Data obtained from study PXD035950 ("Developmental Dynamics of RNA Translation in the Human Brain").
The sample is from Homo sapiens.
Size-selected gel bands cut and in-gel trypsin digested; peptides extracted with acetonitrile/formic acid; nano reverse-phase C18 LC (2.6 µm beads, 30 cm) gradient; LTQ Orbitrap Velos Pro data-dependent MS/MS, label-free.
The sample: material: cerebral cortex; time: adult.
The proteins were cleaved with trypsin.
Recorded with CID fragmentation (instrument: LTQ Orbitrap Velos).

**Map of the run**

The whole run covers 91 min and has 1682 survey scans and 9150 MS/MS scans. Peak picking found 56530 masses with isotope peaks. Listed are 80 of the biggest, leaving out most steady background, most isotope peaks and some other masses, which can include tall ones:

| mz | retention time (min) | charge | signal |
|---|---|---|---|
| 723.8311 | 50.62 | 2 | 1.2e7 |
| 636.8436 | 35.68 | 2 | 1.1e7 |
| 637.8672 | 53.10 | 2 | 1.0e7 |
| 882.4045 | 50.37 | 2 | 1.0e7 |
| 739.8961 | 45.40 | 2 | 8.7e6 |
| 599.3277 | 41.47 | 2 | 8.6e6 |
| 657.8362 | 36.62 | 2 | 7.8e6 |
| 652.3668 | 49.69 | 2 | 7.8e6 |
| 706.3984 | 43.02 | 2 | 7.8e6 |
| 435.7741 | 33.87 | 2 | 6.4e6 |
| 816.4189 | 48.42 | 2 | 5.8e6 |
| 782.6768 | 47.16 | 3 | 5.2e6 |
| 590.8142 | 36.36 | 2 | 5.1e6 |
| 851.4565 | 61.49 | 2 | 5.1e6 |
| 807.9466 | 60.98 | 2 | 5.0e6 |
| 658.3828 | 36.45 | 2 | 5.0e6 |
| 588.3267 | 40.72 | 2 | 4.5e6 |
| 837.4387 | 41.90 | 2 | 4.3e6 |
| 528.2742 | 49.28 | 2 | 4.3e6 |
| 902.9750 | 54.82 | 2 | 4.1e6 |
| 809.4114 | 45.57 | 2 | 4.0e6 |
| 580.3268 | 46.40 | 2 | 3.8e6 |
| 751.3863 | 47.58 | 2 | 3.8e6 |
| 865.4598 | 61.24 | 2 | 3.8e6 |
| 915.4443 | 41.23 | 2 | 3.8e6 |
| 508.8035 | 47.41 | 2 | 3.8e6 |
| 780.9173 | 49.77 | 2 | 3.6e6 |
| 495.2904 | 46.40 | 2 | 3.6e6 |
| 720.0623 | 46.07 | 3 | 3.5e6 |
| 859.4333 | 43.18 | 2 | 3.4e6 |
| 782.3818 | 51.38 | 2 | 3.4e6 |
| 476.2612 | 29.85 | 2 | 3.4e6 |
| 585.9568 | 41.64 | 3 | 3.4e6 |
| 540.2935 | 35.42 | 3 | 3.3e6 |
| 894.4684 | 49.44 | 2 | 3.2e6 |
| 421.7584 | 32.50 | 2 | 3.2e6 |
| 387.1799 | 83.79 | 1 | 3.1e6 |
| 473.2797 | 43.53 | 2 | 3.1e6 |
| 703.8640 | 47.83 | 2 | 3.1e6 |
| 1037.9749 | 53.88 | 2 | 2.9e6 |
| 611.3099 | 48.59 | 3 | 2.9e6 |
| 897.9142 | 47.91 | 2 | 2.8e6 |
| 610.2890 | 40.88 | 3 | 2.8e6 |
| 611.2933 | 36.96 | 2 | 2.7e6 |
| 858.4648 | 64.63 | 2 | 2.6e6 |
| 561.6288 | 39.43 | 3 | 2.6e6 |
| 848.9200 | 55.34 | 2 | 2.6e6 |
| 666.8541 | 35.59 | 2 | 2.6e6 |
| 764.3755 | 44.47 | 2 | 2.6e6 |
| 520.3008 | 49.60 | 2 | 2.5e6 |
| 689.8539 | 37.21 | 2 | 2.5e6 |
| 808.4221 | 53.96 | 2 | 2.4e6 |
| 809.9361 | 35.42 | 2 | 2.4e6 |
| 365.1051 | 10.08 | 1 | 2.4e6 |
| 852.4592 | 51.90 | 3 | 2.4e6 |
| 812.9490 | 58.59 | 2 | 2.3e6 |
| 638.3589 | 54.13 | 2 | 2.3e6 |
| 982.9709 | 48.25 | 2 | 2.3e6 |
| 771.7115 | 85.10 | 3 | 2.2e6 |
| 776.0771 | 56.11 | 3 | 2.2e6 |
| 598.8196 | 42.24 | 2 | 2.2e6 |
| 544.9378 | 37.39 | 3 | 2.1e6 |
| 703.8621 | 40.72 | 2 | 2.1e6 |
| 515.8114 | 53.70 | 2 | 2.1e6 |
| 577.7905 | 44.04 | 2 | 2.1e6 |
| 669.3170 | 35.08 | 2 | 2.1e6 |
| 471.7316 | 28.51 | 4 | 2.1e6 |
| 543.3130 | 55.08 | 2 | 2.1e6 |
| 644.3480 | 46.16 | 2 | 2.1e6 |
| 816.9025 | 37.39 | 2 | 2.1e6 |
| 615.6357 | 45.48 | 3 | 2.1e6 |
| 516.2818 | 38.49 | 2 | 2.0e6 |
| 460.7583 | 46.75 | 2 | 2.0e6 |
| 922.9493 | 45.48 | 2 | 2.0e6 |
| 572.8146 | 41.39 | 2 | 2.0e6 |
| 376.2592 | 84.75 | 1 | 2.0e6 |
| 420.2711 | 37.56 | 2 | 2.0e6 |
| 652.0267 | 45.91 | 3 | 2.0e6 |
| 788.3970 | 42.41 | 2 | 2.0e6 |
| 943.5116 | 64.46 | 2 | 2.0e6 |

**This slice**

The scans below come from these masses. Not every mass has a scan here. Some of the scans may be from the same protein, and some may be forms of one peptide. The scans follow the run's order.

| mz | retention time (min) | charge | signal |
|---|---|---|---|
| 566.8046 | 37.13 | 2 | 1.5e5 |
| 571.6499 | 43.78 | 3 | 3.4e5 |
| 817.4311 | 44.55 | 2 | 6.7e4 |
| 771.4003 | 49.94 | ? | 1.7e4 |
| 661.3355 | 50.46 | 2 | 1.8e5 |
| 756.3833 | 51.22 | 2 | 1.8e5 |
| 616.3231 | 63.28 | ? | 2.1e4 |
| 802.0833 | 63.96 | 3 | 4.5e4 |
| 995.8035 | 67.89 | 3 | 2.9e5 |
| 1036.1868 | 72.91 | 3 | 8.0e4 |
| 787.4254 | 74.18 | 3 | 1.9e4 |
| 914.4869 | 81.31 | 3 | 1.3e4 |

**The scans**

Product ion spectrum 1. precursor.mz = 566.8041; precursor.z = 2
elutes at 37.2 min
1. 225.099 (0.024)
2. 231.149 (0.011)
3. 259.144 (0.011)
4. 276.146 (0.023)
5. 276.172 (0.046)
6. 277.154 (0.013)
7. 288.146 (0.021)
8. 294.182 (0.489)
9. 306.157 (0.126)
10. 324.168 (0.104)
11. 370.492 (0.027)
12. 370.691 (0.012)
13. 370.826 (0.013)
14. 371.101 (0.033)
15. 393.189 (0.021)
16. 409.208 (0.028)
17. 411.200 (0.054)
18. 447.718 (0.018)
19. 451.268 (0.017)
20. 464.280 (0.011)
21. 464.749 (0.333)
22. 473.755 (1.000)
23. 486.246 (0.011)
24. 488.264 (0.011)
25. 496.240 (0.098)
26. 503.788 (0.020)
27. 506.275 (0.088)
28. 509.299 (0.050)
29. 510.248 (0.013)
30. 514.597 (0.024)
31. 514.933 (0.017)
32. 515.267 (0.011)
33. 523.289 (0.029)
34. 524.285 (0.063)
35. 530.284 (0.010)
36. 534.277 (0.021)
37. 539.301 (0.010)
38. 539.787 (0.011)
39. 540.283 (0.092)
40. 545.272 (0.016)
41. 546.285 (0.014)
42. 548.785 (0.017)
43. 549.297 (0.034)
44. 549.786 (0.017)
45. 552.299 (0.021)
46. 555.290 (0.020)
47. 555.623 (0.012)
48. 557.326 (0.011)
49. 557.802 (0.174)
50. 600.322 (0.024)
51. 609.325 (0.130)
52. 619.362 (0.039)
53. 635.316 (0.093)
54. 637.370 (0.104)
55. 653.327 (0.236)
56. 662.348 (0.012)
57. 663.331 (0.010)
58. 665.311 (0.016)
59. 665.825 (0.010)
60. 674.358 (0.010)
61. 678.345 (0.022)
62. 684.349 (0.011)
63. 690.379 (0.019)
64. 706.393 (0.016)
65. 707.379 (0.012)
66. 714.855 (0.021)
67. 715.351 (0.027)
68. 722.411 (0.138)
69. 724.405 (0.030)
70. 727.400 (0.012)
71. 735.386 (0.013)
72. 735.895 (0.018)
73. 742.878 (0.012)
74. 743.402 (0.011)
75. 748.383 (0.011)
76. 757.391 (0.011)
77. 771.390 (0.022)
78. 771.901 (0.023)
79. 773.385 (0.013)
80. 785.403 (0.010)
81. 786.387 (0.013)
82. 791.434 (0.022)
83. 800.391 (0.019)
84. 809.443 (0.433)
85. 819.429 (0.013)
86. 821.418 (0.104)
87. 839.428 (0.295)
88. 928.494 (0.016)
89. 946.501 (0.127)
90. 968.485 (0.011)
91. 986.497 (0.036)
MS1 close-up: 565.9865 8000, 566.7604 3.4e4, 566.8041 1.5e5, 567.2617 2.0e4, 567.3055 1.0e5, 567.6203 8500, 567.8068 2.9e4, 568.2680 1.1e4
Peak identities: {"473.755": "y8++", "294.182": "y2", "809.443": "y7", "464.749": "y8-H2O++", "839.428": "b8", "557.802": "parent-H2O++", "722.411": "y6", "609.325": "y5", "946.501": "y8", "306.157": "b3-H2O", "821.418": "b8-H2O", "324.168": "b3", "637.370": "b6", "496.240": "y4", "506.275": "b5-H2O", "524.285": "b5", "411.200": "b4", "276.172": "y2-H2O", "619.362": "b6-H2O", "986.497": "b9", "724.405": "b7", "523.289": "y9++", "409.208": "y3", "225.099": "int(HS)", "791.434": "y7-H2O", "393.189": "b4-H2O", "451.268": "int(HSLI)", "928.494": "y8-H2O", "706.393": "b7-H2O", "277.154": "y2-NH3", "968.485": "b9-H2O"}
Candidate: SVHSLISDFK (very strong)

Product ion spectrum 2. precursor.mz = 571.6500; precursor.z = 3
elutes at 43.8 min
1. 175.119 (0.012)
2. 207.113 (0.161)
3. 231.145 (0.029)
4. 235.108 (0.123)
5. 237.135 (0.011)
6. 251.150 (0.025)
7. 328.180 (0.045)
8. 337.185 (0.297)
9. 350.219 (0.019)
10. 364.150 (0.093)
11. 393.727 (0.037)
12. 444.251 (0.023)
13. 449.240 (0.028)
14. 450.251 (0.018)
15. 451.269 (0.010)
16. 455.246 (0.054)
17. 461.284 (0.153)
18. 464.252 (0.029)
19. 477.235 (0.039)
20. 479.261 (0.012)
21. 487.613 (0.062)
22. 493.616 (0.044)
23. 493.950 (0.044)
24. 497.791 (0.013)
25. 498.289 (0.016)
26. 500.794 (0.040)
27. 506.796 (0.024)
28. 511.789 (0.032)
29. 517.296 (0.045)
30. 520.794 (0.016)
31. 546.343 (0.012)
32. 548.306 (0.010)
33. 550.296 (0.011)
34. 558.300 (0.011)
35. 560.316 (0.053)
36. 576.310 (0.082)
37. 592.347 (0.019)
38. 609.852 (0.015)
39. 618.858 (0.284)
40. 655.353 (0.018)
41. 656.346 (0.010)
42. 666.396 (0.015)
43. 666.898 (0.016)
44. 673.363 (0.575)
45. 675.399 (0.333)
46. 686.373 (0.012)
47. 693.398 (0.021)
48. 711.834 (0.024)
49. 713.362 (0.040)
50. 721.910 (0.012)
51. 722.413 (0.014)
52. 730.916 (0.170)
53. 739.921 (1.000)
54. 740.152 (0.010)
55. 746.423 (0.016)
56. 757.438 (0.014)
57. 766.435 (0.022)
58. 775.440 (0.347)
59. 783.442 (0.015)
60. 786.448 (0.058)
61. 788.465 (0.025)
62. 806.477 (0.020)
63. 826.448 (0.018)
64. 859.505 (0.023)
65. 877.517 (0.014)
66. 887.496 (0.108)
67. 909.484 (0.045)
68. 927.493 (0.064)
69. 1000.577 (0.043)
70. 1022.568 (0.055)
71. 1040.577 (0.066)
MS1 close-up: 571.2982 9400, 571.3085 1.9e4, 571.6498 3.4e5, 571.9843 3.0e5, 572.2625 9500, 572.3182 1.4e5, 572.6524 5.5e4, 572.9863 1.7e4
Peak identities: {"739.921": "y13++", "673.363": "y6", "775.440": "y14++", "675.399": "y12++", "337.185": "y6++", "618.858": "y11++", "730.916": "y13-H2O++", "207.113": "a2", "461.284": "y4", "235.108": "b2", "887.496": "y8", "364.150": "b3", "1040.577": "b9", "927.493": "b8", "786.448": "y7", "1022.568": "b9-H2O", "455.246": "b8-H2O++", "560.316": "b10-H2O++", "909.484": "b8-H2O", "517.296": "y14+++", "328.180": "y6-H2O++", "493.950": "y13+++ isotope", "493.616": "y13+++", "1000.577": "y9", "500.794": "y9++", "713.362": "b6", "477.235": "b4", "393.727": "y7++", "511.789": "b9-H2O++", "464.252": "b8++", "231.145": "y4++", "449.240": "a4", "251.150": "int(HL)", "444.251": "y8++", "766.435": "y14-H2O++", "350.219": "int(IVH)", "826.448": "b7", "666.898": "y12-H2O++ isotope", "520.794": "b9++", "609.852": "y11-H2O++", "666.396": "y12-H2O++", "175.119": "y1", "479.261": "int(EIVH)", "237.135": "int(VH)", "451.269": "int(VHLT)"}
Candidate: YAEIVHLTLPDGTKR (very strong)

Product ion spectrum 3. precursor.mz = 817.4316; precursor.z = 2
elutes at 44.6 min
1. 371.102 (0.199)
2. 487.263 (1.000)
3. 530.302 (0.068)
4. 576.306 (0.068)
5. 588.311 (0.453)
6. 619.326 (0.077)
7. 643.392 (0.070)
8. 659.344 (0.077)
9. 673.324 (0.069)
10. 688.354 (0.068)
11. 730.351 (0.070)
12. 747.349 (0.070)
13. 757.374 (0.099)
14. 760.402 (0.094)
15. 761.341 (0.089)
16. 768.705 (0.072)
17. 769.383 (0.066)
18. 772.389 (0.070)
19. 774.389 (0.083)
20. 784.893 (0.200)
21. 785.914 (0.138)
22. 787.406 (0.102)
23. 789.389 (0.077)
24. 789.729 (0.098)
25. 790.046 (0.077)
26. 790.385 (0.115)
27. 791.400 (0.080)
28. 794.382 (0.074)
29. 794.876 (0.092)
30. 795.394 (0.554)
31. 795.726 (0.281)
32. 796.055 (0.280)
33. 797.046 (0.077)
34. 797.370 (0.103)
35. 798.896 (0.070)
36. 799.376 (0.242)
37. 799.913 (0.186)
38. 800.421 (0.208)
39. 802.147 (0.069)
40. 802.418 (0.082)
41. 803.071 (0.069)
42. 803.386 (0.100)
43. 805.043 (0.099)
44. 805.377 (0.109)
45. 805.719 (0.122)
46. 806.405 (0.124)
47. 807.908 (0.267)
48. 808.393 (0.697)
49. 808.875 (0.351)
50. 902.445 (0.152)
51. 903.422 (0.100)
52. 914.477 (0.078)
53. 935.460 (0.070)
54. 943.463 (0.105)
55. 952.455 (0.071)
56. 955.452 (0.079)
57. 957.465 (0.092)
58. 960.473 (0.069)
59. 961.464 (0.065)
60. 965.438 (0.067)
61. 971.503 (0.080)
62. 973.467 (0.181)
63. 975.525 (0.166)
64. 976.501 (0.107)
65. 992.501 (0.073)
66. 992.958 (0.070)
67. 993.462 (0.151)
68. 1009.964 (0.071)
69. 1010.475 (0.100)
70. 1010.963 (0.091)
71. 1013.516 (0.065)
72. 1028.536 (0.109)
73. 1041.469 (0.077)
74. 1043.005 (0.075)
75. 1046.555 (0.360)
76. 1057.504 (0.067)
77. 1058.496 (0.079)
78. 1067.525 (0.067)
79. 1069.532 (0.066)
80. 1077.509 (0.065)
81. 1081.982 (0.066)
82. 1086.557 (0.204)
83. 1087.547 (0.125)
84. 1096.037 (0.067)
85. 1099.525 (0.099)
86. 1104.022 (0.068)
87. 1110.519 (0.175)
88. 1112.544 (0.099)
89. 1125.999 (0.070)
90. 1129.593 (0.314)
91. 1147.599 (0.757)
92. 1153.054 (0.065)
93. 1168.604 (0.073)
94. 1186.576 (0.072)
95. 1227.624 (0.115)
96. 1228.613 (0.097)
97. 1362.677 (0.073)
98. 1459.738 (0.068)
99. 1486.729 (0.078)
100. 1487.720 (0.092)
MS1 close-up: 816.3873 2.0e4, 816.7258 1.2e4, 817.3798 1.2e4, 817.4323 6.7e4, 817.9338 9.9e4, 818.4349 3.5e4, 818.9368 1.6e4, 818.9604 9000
Peak identities: {"487.263": "y4", "1147.599": "b11", "588.311": "y5", "1046.555": "b10", "1129.593": "b11-H2O", "1086.557": "y10", "973.467": "y9", "975.525": "b9", "902.445": "y8", "1227.624": "b12-NH3", "1028.536": "b10-H2O", "787.406": "y7", "955.452": "y9-H2O", "659.344": "y6", "1168.604": "y11-NH3", "530.302": "b5-H2O", "1459.738": "b14", "1069.532": "y10-NH3"}
Candidate: AYLTVLADQATPTNR (very strong)

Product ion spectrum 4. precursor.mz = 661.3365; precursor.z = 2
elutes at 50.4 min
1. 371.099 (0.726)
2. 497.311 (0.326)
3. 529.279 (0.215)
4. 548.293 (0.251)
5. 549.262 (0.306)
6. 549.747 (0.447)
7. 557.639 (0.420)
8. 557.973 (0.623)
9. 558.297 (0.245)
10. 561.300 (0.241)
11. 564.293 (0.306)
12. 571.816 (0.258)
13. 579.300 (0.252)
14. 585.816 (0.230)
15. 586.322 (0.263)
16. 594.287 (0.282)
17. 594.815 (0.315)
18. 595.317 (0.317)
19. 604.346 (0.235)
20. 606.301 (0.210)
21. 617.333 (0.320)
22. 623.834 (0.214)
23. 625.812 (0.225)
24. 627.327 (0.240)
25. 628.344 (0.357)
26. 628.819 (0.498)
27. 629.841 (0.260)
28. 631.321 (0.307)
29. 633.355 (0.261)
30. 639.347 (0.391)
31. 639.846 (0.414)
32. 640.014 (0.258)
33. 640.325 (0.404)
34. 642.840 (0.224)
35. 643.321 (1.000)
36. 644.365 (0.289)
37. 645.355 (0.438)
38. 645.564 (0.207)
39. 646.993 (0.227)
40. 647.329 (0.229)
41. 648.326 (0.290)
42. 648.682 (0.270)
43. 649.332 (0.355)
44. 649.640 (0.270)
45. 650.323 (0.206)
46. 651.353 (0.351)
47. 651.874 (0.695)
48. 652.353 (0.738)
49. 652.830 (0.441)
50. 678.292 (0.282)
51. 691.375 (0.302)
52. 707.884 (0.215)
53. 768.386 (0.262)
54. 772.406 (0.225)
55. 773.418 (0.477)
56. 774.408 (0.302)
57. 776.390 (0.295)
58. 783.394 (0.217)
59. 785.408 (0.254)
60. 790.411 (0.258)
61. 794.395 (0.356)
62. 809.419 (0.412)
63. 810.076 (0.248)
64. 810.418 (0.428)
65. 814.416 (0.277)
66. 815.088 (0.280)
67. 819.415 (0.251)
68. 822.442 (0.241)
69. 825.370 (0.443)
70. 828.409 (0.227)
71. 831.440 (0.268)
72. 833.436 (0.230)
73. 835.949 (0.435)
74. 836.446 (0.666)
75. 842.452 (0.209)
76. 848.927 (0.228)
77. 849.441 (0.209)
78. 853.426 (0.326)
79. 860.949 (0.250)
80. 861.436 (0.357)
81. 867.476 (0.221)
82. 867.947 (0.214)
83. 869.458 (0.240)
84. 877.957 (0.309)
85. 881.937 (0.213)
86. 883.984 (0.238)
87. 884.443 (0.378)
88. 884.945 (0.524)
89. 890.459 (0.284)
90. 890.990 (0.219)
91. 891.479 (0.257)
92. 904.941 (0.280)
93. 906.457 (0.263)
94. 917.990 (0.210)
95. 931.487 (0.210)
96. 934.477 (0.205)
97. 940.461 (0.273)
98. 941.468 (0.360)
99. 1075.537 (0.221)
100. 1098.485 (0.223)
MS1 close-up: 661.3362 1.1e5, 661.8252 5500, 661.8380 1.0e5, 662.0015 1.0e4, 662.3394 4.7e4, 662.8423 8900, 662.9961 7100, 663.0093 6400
Peak identities: {"773.418": "b7", "825.370": "y8", "652.830": "parent-NH3++", "497.311": "b5", "549.262": "y6", "644.365": "b6", "678.292": "y7", "1075.537": "b11", "931.487": "b9"}
Candidate: AVVQVFEGTSGID (weak)

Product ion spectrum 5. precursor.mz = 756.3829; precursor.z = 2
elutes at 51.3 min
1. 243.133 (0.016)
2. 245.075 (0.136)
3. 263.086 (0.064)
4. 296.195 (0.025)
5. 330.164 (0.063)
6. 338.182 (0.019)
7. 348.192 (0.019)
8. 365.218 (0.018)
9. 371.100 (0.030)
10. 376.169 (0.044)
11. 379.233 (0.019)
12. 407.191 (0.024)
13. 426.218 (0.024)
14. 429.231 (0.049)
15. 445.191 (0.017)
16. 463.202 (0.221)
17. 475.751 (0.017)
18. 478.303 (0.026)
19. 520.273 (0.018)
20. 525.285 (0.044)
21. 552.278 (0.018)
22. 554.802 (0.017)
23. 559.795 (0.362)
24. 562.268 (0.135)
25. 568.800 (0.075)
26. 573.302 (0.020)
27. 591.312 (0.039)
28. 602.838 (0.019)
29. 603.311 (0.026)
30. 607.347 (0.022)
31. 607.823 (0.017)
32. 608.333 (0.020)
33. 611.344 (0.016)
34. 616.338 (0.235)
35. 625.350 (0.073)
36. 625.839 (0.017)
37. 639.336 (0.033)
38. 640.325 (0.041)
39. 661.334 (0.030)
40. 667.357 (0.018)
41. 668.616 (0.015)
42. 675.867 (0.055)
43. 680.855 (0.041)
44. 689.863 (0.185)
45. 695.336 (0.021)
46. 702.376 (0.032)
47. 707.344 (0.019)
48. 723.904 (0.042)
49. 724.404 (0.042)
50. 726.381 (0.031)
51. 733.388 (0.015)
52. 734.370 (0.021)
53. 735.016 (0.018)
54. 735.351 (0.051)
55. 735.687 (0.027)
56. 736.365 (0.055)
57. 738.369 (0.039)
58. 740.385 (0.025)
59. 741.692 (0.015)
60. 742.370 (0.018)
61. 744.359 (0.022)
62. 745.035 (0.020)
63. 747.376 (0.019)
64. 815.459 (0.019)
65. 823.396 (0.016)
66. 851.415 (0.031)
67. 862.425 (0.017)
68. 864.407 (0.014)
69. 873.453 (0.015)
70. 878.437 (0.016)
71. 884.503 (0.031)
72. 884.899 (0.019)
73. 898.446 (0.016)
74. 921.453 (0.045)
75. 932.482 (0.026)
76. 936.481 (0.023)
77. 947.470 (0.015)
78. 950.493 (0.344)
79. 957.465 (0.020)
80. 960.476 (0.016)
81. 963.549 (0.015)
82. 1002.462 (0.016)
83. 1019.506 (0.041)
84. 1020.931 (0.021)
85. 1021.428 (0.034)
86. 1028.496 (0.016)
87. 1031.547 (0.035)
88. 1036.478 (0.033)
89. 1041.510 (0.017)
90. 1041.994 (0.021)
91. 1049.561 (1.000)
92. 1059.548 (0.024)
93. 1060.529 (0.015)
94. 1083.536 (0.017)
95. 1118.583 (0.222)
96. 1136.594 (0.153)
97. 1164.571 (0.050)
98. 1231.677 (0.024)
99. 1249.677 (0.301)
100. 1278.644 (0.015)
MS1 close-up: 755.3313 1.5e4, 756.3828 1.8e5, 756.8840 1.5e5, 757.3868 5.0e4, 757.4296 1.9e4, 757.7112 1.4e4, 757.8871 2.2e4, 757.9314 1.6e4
Peak identities: {"1049.561": "b9", "559.795": "b10-H2O++", "950.493": "b8", "1249.677": "b11", "616.338": "b11-H2O++", "1118.583": "b10-H2O", "463.202": "y4", "689.863": "b12++", "1136.594": "b10", "245.075": "y2-H2O", "562.268": "y5", "568.800": "b10++", "625.350": "int(PVVSIE)", "263.086": "y2", "330.164": "int(SIE)", "736.365": "b6-H2O", "1164.571": "y10", "429.231": "int(VSIE)", "921.453": "y8", "376.169": "y3", "525.285": "b9++", "680.855": "b12-H2O++", "591.312": "b5", "1031.547": "b9-H2O", "1036.478": "y9", "639.336": "y11++", "661.334": "y6", "932.482": "b8-H2O", "740.385": "y7-H2O", "296.195": "int(PVV)", "1231.677": "b11-H2O", "407.191": "int(KDY)", "426.218": "b7++", "573.302": "b5-H2O", "747.376": "parent-H2O++", "348.192": "b3", "520.273": "int(IKDY)", "475.751": "b8++", "445.191": "y4-H2O", "243.133": "int(IE)"}
Candidate: SFIKDYPVVSIED (very strong)

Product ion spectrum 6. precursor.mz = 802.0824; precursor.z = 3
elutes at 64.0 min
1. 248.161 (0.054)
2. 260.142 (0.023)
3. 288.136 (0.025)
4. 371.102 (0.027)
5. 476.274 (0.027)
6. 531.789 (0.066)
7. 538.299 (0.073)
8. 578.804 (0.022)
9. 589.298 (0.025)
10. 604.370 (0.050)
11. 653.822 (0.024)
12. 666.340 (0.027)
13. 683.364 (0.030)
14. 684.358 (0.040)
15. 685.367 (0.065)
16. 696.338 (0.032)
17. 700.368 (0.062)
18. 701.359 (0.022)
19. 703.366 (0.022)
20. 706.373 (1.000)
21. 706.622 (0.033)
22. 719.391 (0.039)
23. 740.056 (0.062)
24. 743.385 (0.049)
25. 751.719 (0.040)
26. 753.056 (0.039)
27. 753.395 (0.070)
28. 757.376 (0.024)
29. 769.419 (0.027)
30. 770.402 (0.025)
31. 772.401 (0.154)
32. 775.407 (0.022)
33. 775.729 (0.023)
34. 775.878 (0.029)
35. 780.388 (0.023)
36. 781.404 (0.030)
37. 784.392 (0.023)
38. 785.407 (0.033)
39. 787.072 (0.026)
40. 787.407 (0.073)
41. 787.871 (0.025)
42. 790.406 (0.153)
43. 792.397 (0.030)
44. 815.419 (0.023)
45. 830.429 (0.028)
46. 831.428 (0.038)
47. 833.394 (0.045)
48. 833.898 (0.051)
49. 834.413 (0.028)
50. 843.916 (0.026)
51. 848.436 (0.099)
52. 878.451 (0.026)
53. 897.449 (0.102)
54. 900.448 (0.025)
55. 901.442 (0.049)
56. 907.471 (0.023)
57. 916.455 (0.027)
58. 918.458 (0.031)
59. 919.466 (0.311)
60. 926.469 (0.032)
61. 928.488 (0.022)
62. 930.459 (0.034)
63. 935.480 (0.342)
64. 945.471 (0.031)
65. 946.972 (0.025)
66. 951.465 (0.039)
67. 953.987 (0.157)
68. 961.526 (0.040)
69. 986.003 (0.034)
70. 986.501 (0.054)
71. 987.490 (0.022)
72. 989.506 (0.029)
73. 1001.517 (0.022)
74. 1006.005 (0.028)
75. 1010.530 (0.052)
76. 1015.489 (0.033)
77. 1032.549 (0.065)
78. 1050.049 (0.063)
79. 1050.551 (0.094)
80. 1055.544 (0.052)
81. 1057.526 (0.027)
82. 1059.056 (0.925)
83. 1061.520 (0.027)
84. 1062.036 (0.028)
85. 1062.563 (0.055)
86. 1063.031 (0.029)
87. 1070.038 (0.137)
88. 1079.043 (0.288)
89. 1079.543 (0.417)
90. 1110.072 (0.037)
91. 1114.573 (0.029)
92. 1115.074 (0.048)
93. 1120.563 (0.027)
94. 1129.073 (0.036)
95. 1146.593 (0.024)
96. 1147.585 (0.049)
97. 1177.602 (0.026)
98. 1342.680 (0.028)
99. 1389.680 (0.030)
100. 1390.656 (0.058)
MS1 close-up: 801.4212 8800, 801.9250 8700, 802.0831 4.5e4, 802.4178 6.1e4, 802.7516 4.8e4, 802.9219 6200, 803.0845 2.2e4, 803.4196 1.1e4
Peak identities: {"706.373": "y18+++", "1059.056": "y18++", "1079.543": "b18++ isotope", "1079.043": "b18++", "953.987": "y16++", "1070.038": "b18-H2O++", "897.449": "y15++", "848.436": "y7", "1050.551": "y18-NH3++", "531.789": "y9++", "1050.049": "y18-H2O++", "740.056": "y19+++", "1062.563": "y9", "248.161": "y2", "1010.530": "y17++", "833.898": "y14++ isotope", "604.370": "y5", "833.394": "y14++", "961.526": "y8", "719.391": "y6", "945.471": "y16-NH3++", "775.878": "y13++", "834.413": "b14-H2O++", "1342.680": "b11", "830.429": "y7-H2O", "1120.563": "b19-H2O++", "476.274": "y4", "1177.602": "y10", "770.402": "b13-NH3++", "288.136": "b2", "589.298": "y10++", "653.822": "y11++", "260.142": "a2", "1001.517": "y17-H2O++"}
Candidate: WTPIIKDIMEDTIEDKLDTK (very strong)

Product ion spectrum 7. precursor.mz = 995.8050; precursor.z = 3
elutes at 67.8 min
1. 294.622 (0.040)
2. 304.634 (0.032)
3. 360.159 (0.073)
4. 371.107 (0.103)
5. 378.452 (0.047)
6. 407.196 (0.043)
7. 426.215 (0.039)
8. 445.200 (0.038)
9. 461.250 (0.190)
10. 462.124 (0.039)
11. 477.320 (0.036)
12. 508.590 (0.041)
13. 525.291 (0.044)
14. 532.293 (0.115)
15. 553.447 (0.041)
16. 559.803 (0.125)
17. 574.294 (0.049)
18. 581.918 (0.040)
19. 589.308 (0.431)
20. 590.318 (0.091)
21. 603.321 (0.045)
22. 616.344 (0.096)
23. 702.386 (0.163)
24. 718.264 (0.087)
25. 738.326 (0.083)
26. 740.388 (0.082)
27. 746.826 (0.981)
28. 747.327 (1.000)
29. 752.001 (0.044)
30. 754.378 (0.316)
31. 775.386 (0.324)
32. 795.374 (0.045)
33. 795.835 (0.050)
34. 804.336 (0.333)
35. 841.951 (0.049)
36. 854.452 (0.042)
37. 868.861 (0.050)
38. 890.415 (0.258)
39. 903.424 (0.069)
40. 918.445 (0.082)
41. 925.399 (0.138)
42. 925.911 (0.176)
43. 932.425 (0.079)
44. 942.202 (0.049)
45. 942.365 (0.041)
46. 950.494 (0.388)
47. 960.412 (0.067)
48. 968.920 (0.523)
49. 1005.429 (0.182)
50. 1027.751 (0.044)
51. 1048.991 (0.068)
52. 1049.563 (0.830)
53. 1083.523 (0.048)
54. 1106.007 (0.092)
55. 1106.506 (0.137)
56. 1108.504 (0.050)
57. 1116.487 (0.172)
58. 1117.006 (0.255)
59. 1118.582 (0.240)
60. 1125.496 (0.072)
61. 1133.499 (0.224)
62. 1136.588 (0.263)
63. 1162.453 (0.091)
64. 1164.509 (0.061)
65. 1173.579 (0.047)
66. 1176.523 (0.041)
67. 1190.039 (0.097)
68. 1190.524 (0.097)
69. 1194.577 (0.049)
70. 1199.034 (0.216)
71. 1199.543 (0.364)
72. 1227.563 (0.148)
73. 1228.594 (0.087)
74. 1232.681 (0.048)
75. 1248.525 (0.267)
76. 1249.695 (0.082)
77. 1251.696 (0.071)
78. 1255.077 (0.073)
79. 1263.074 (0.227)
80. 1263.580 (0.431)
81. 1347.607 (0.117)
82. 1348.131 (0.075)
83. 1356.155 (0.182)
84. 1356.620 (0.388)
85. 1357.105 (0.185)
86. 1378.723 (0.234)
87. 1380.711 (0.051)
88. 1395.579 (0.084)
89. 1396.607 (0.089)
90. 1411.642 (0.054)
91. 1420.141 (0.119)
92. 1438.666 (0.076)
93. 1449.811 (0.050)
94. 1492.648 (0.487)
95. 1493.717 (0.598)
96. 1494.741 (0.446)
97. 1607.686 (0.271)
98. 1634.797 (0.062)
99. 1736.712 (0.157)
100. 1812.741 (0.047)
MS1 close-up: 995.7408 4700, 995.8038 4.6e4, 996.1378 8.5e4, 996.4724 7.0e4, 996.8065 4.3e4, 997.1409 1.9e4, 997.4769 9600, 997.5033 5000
Compared with scan 5, the neutral mass is about 1473.64 Da heavier. Recurring here: that scan's b7++, b8, b9, b9++ and b10. Shifted by that mass: scan 5's y2 to 1736.712 (y14 here).
Peak identities: {"747.327": "y12++ isotope", "746.826": "y12++", "1049.563": "b9", "968.920": "y16++", "1492.648": "y12", "589.308": "y5", "1263.580": "b22++ isotope", "950.494": "b8", "804.336": "y13++", "775.386": "y6", "754.378": "b6", "1607.686": "y13", "1248.525": "y10", "1136.588": "b10", "890.415": "y7", "1118.582": "b10-H2O", "1378.723": "b12", "1263.074": "b22++", "1133.499": "y9", "461.250": "y3", "1005.429": "y8", "1736.712": "y14", "1227.563": "b21++", "925.399": "y15++", "1106.506": "b19++ isotope", "559.803": "b10-H2O++", "1420.141": "b24++", "1347.607": "b23-NH3++", "532.293": "y4", "1190.524": "b20-NH3++", "1190.039": "b20-H2O++", "616.344": "b11-H2O++", "1106.007": "b19++", "718.264": "int(PFDQDD)", "1395.579": "y11", "918.445": "b16-NH3++", "960.412": "y16-NH3++", "1411.642": "b24-NH3++", "868.861": "y14++", "795.835": "y13-NH3++", "525.291": "b9++", "426.215": "b7++"}
Candidate: SFIKDYPVVSIEDPFDQDDWGAWQK (very strong)

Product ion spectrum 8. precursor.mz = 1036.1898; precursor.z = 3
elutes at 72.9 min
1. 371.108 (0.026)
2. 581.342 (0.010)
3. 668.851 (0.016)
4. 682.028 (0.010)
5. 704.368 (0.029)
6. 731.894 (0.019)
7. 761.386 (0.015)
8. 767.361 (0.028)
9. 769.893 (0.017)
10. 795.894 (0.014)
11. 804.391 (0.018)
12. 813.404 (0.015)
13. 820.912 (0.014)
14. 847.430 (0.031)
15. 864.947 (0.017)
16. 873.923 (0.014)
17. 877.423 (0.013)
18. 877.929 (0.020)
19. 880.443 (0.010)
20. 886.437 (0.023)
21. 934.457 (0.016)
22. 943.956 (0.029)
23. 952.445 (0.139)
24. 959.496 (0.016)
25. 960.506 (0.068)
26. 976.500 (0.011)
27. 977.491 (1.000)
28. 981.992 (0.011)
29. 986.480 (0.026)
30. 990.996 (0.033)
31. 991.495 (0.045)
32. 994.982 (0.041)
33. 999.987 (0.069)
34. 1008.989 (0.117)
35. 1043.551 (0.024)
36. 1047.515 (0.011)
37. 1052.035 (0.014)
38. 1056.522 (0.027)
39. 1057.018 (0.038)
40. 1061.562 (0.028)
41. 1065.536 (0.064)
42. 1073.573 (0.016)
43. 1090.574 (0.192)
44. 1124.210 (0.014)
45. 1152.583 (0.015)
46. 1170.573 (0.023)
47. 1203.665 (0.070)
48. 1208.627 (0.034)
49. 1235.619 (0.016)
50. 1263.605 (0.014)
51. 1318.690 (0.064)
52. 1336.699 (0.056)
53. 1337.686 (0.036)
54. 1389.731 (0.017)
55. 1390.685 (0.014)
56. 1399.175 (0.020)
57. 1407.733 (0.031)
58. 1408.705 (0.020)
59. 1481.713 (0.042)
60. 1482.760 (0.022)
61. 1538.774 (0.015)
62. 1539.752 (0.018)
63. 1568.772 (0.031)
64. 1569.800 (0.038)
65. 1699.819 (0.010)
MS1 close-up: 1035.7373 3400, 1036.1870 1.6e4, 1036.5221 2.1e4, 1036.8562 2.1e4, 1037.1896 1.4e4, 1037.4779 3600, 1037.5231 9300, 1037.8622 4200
Peak identities: {"977.491": "y8", "1090.574": "y9", "952.445": "b17++", "1008.989": "b18++", "1203.665": "y10", "999.987": "b18-H2O++", "960.506": "b9", "1065.536": "b19++", "1318.690": "y11", "1336.699": "b12", "1057.018": "b19-NH3++", "1208.627": "b11", "847.430": "b8", "1568.772": "y13", "1407.733": "b13", "704.368": "b13++", "1061.562": "b10", "767.361": "y6", "1056.522": "b19-H2O++", "1043.551": "b10-H2O", "886.437": "b16-NH3++", "1399.175": "b25++", "877.929": "y15-NH3++ isotope", "804.391": "b15-H2O++", "769.893": "b14++", "1389.731": "b13-H2O", "959.496": "y8-H2O", "668.851": "b12++", "761.386": "b14-NH3++", "1538.774": "b14", "813.404": "b15++", "1390.685": "b13-NH3", "1263.605": "y21++", "877.423": "y15-NH3++", "880.443": "y7", "1699.819": "y14"}
Candidate: PSSPVLHELTFQAMSYDLLPIENDVYK (very strong)

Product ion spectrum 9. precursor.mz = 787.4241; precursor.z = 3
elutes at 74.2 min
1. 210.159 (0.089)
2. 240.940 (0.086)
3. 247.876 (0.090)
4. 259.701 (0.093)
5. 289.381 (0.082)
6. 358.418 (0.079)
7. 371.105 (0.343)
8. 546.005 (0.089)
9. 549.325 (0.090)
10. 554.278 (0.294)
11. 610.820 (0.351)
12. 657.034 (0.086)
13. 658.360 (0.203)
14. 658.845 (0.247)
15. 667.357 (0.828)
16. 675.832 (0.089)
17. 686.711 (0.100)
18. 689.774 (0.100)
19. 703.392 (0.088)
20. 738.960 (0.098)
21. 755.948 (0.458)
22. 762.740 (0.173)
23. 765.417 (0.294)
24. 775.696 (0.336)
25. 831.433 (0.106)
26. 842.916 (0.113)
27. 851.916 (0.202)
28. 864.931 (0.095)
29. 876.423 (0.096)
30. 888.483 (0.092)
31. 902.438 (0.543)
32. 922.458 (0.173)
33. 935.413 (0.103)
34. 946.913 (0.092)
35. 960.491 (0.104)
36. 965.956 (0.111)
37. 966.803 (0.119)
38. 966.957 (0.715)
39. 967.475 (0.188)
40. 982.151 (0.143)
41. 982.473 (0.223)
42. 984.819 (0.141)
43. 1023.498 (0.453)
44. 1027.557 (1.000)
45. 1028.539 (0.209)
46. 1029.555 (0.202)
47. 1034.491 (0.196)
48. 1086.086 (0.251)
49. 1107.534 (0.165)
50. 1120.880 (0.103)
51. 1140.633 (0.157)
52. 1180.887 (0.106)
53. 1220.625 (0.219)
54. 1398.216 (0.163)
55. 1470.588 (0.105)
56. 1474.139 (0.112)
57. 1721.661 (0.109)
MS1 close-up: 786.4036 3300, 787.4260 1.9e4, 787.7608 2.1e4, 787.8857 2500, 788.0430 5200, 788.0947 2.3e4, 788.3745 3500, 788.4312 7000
Peak identities: {"1027.557": "y10", "667.357": "b13++", "610.820": "b12++", "765.417": "b15++", "554.278": "b11++", "1086.086": "b21++", "658.845": "b13-NH3++", "1220.625": "b12", "658.360": "b13-H2O++", "1029.555": "b20++", "1107.534": "b11", "1140.633": "y11", "831.433": "y8"}
Candidate: HIADLAGNSEVILPVPAFNVING (strong)

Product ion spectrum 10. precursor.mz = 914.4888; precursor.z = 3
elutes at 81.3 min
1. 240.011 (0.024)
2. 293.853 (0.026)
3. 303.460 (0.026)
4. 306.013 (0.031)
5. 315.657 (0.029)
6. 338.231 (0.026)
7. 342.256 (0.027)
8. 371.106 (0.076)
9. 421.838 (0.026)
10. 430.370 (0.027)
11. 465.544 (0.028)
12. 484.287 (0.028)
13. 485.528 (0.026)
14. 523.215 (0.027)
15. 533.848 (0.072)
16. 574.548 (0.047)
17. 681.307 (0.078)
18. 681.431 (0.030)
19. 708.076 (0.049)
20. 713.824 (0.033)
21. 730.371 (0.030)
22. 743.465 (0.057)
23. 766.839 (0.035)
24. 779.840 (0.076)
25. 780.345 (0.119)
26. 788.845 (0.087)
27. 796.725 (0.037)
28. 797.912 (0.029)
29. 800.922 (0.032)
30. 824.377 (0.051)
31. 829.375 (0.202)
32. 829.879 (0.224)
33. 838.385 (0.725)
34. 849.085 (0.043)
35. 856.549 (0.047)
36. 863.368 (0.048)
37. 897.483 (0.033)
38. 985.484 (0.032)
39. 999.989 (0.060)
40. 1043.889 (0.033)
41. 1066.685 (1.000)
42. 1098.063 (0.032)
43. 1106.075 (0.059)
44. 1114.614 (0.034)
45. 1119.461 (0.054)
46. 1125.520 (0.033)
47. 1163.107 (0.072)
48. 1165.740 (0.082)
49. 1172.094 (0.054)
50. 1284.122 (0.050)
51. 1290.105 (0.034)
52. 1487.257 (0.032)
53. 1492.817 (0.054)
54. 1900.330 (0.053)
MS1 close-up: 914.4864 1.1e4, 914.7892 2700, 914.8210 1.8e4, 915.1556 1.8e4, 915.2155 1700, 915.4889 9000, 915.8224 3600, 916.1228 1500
Peak identities: {"1066.685": "y10", "838.385": "b15++", "829.879": "b15-NH3++", "829.375": "b15-H2O++", "780.345": "b14-NH3++", "788.845": "b14++", "1165.740": "y11", "681.307": "b12++", "779.840": "b14-H2O++", "533.848": "y10++", "999.989": "b18++", "1106.075": "b20++", "743.465": "y7", "1119.461": "b10", "856.549": "y8"}
Candidate: AVM(+15.99)DHISDSFLETNVPLLVLIEAAK (strong)

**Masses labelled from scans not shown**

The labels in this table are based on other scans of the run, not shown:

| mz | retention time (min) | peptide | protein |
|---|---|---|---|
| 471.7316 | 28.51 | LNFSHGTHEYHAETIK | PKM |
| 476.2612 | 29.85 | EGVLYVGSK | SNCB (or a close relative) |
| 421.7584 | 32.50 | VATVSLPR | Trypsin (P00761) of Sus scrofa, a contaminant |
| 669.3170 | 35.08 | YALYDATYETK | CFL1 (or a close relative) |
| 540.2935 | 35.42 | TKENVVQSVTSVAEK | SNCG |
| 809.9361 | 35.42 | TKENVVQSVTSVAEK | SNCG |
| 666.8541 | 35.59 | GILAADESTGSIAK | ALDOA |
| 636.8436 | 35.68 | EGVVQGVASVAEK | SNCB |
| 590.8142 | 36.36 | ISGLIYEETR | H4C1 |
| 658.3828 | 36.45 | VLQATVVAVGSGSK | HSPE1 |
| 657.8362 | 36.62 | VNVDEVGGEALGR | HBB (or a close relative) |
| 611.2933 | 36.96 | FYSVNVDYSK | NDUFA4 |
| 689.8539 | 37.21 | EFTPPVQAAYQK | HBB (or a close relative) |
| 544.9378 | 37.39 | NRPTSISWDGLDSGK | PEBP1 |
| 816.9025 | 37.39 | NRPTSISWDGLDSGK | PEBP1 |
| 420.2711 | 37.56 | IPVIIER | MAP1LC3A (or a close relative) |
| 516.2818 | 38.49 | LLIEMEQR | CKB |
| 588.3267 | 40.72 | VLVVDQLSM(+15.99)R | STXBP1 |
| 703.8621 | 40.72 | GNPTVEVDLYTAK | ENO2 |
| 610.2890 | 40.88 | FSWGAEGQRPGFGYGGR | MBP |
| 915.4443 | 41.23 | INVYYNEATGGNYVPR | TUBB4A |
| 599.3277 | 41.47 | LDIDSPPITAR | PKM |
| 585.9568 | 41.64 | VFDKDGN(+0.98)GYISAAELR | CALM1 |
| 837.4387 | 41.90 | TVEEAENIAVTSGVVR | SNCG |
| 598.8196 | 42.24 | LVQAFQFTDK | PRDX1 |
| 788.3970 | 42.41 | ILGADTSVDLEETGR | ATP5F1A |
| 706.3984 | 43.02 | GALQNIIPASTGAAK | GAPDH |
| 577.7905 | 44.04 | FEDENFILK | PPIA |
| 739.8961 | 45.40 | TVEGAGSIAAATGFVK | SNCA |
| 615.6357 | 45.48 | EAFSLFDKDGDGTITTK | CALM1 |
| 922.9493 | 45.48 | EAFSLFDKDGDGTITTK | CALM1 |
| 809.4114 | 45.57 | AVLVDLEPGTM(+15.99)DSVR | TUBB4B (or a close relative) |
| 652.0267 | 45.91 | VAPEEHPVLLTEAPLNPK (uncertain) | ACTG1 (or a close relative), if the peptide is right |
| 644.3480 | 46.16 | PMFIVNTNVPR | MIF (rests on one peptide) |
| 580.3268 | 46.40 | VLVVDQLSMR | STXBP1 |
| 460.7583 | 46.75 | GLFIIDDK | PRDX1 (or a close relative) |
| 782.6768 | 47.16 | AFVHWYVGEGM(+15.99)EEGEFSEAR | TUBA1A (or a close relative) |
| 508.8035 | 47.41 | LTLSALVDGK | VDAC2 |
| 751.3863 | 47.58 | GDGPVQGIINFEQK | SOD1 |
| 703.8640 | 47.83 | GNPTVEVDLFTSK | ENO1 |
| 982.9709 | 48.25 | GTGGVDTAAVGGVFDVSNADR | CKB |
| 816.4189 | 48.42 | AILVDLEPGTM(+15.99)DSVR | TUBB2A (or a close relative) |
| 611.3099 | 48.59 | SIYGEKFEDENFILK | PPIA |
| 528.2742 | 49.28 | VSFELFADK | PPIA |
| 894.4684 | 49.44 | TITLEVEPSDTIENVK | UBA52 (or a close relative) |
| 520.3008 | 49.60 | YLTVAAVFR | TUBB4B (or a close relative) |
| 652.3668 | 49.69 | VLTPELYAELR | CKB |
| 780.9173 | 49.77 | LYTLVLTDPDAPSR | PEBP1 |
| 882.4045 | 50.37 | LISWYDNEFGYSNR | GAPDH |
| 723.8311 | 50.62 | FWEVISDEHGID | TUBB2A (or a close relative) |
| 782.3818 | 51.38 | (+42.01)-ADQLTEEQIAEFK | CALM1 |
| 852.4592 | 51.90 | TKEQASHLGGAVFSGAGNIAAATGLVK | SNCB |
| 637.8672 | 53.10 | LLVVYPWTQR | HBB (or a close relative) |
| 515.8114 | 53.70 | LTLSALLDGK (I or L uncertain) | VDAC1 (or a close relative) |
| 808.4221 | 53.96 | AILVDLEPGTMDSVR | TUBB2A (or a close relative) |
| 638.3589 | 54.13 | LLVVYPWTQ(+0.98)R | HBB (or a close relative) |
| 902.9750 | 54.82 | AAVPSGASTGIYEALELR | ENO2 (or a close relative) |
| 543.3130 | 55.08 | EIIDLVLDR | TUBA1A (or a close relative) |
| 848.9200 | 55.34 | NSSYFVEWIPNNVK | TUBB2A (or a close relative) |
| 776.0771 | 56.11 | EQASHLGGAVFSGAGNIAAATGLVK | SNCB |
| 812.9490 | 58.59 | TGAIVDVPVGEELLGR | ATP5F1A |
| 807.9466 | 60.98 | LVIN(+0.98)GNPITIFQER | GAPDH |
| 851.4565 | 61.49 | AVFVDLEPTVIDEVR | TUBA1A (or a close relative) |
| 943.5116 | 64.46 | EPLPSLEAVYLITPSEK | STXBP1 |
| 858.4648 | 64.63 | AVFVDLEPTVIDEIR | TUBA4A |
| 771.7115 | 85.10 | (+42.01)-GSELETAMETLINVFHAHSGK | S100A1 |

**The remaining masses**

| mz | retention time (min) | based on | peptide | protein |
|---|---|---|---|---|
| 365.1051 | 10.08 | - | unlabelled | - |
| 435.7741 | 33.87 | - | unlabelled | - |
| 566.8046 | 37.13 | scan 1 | SVHSLISDFK | STXBP1 |
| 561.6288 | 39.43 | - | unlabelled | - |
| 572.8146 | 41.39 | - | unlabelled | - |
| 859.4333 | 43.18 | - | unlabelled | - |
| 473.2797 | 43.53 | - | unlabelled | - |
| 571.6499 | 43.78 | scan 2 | YAEIVHLTLPDGTKR | ATP6V1B2 |
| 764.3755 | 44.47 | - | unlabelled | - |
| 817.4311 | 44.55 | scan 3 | AYLTVLADQATPTNR | NFASC |
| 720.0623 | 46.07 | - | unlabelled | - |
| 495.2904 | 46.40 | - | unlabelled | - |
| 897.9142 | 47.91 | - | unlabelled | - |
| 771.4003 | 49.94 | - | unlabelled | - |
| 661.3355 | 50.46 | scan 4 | AVVQVFEGTSGID (uncertain) | ATP6V1B2, if the peptide is right |
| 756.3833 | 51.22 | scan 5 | SFIKDYPVVSIED | ENO1 |
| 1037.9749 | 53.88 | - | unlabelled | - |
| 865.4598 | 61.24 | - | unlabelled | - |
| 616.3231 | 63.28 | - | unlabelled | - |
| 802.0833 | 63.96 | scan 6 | WTPIIKDIMEDTIEDKLDTK | STXBP1 |
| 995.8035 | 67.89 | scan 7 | SFIKDYPVVSIEDPFDQDDWGAWQK | ENO1 |
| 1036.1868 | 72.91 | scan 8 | PSSPVLHELTFQAMSYDLLPIENDVYK | STXBP1 |
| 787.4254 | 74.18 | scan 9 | HIADLAGNSEVILPVPAFNVING | ENO1 |
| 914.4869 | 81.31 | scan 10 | AVM(+15.99)DHISDSFLETNVPLLVLIEAAK | CTNNA2 (or a close relative) |
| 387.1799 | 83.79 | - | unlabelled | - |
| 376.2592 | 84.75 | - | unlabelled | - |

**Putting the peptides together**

- Scans 1, 6 and 8: 3 peptides of Syntaxin-binding protein 1 (STXBP1, P61764). These scans cover residues 83-92, 239-265 and 478-497 of its 594 residues.
- Scans 5, 7 and 9: 3 peptides of Alpha-enolase (ENO1, P06733). These scans cover residues 133-155 and 282-306 of its 434 residues.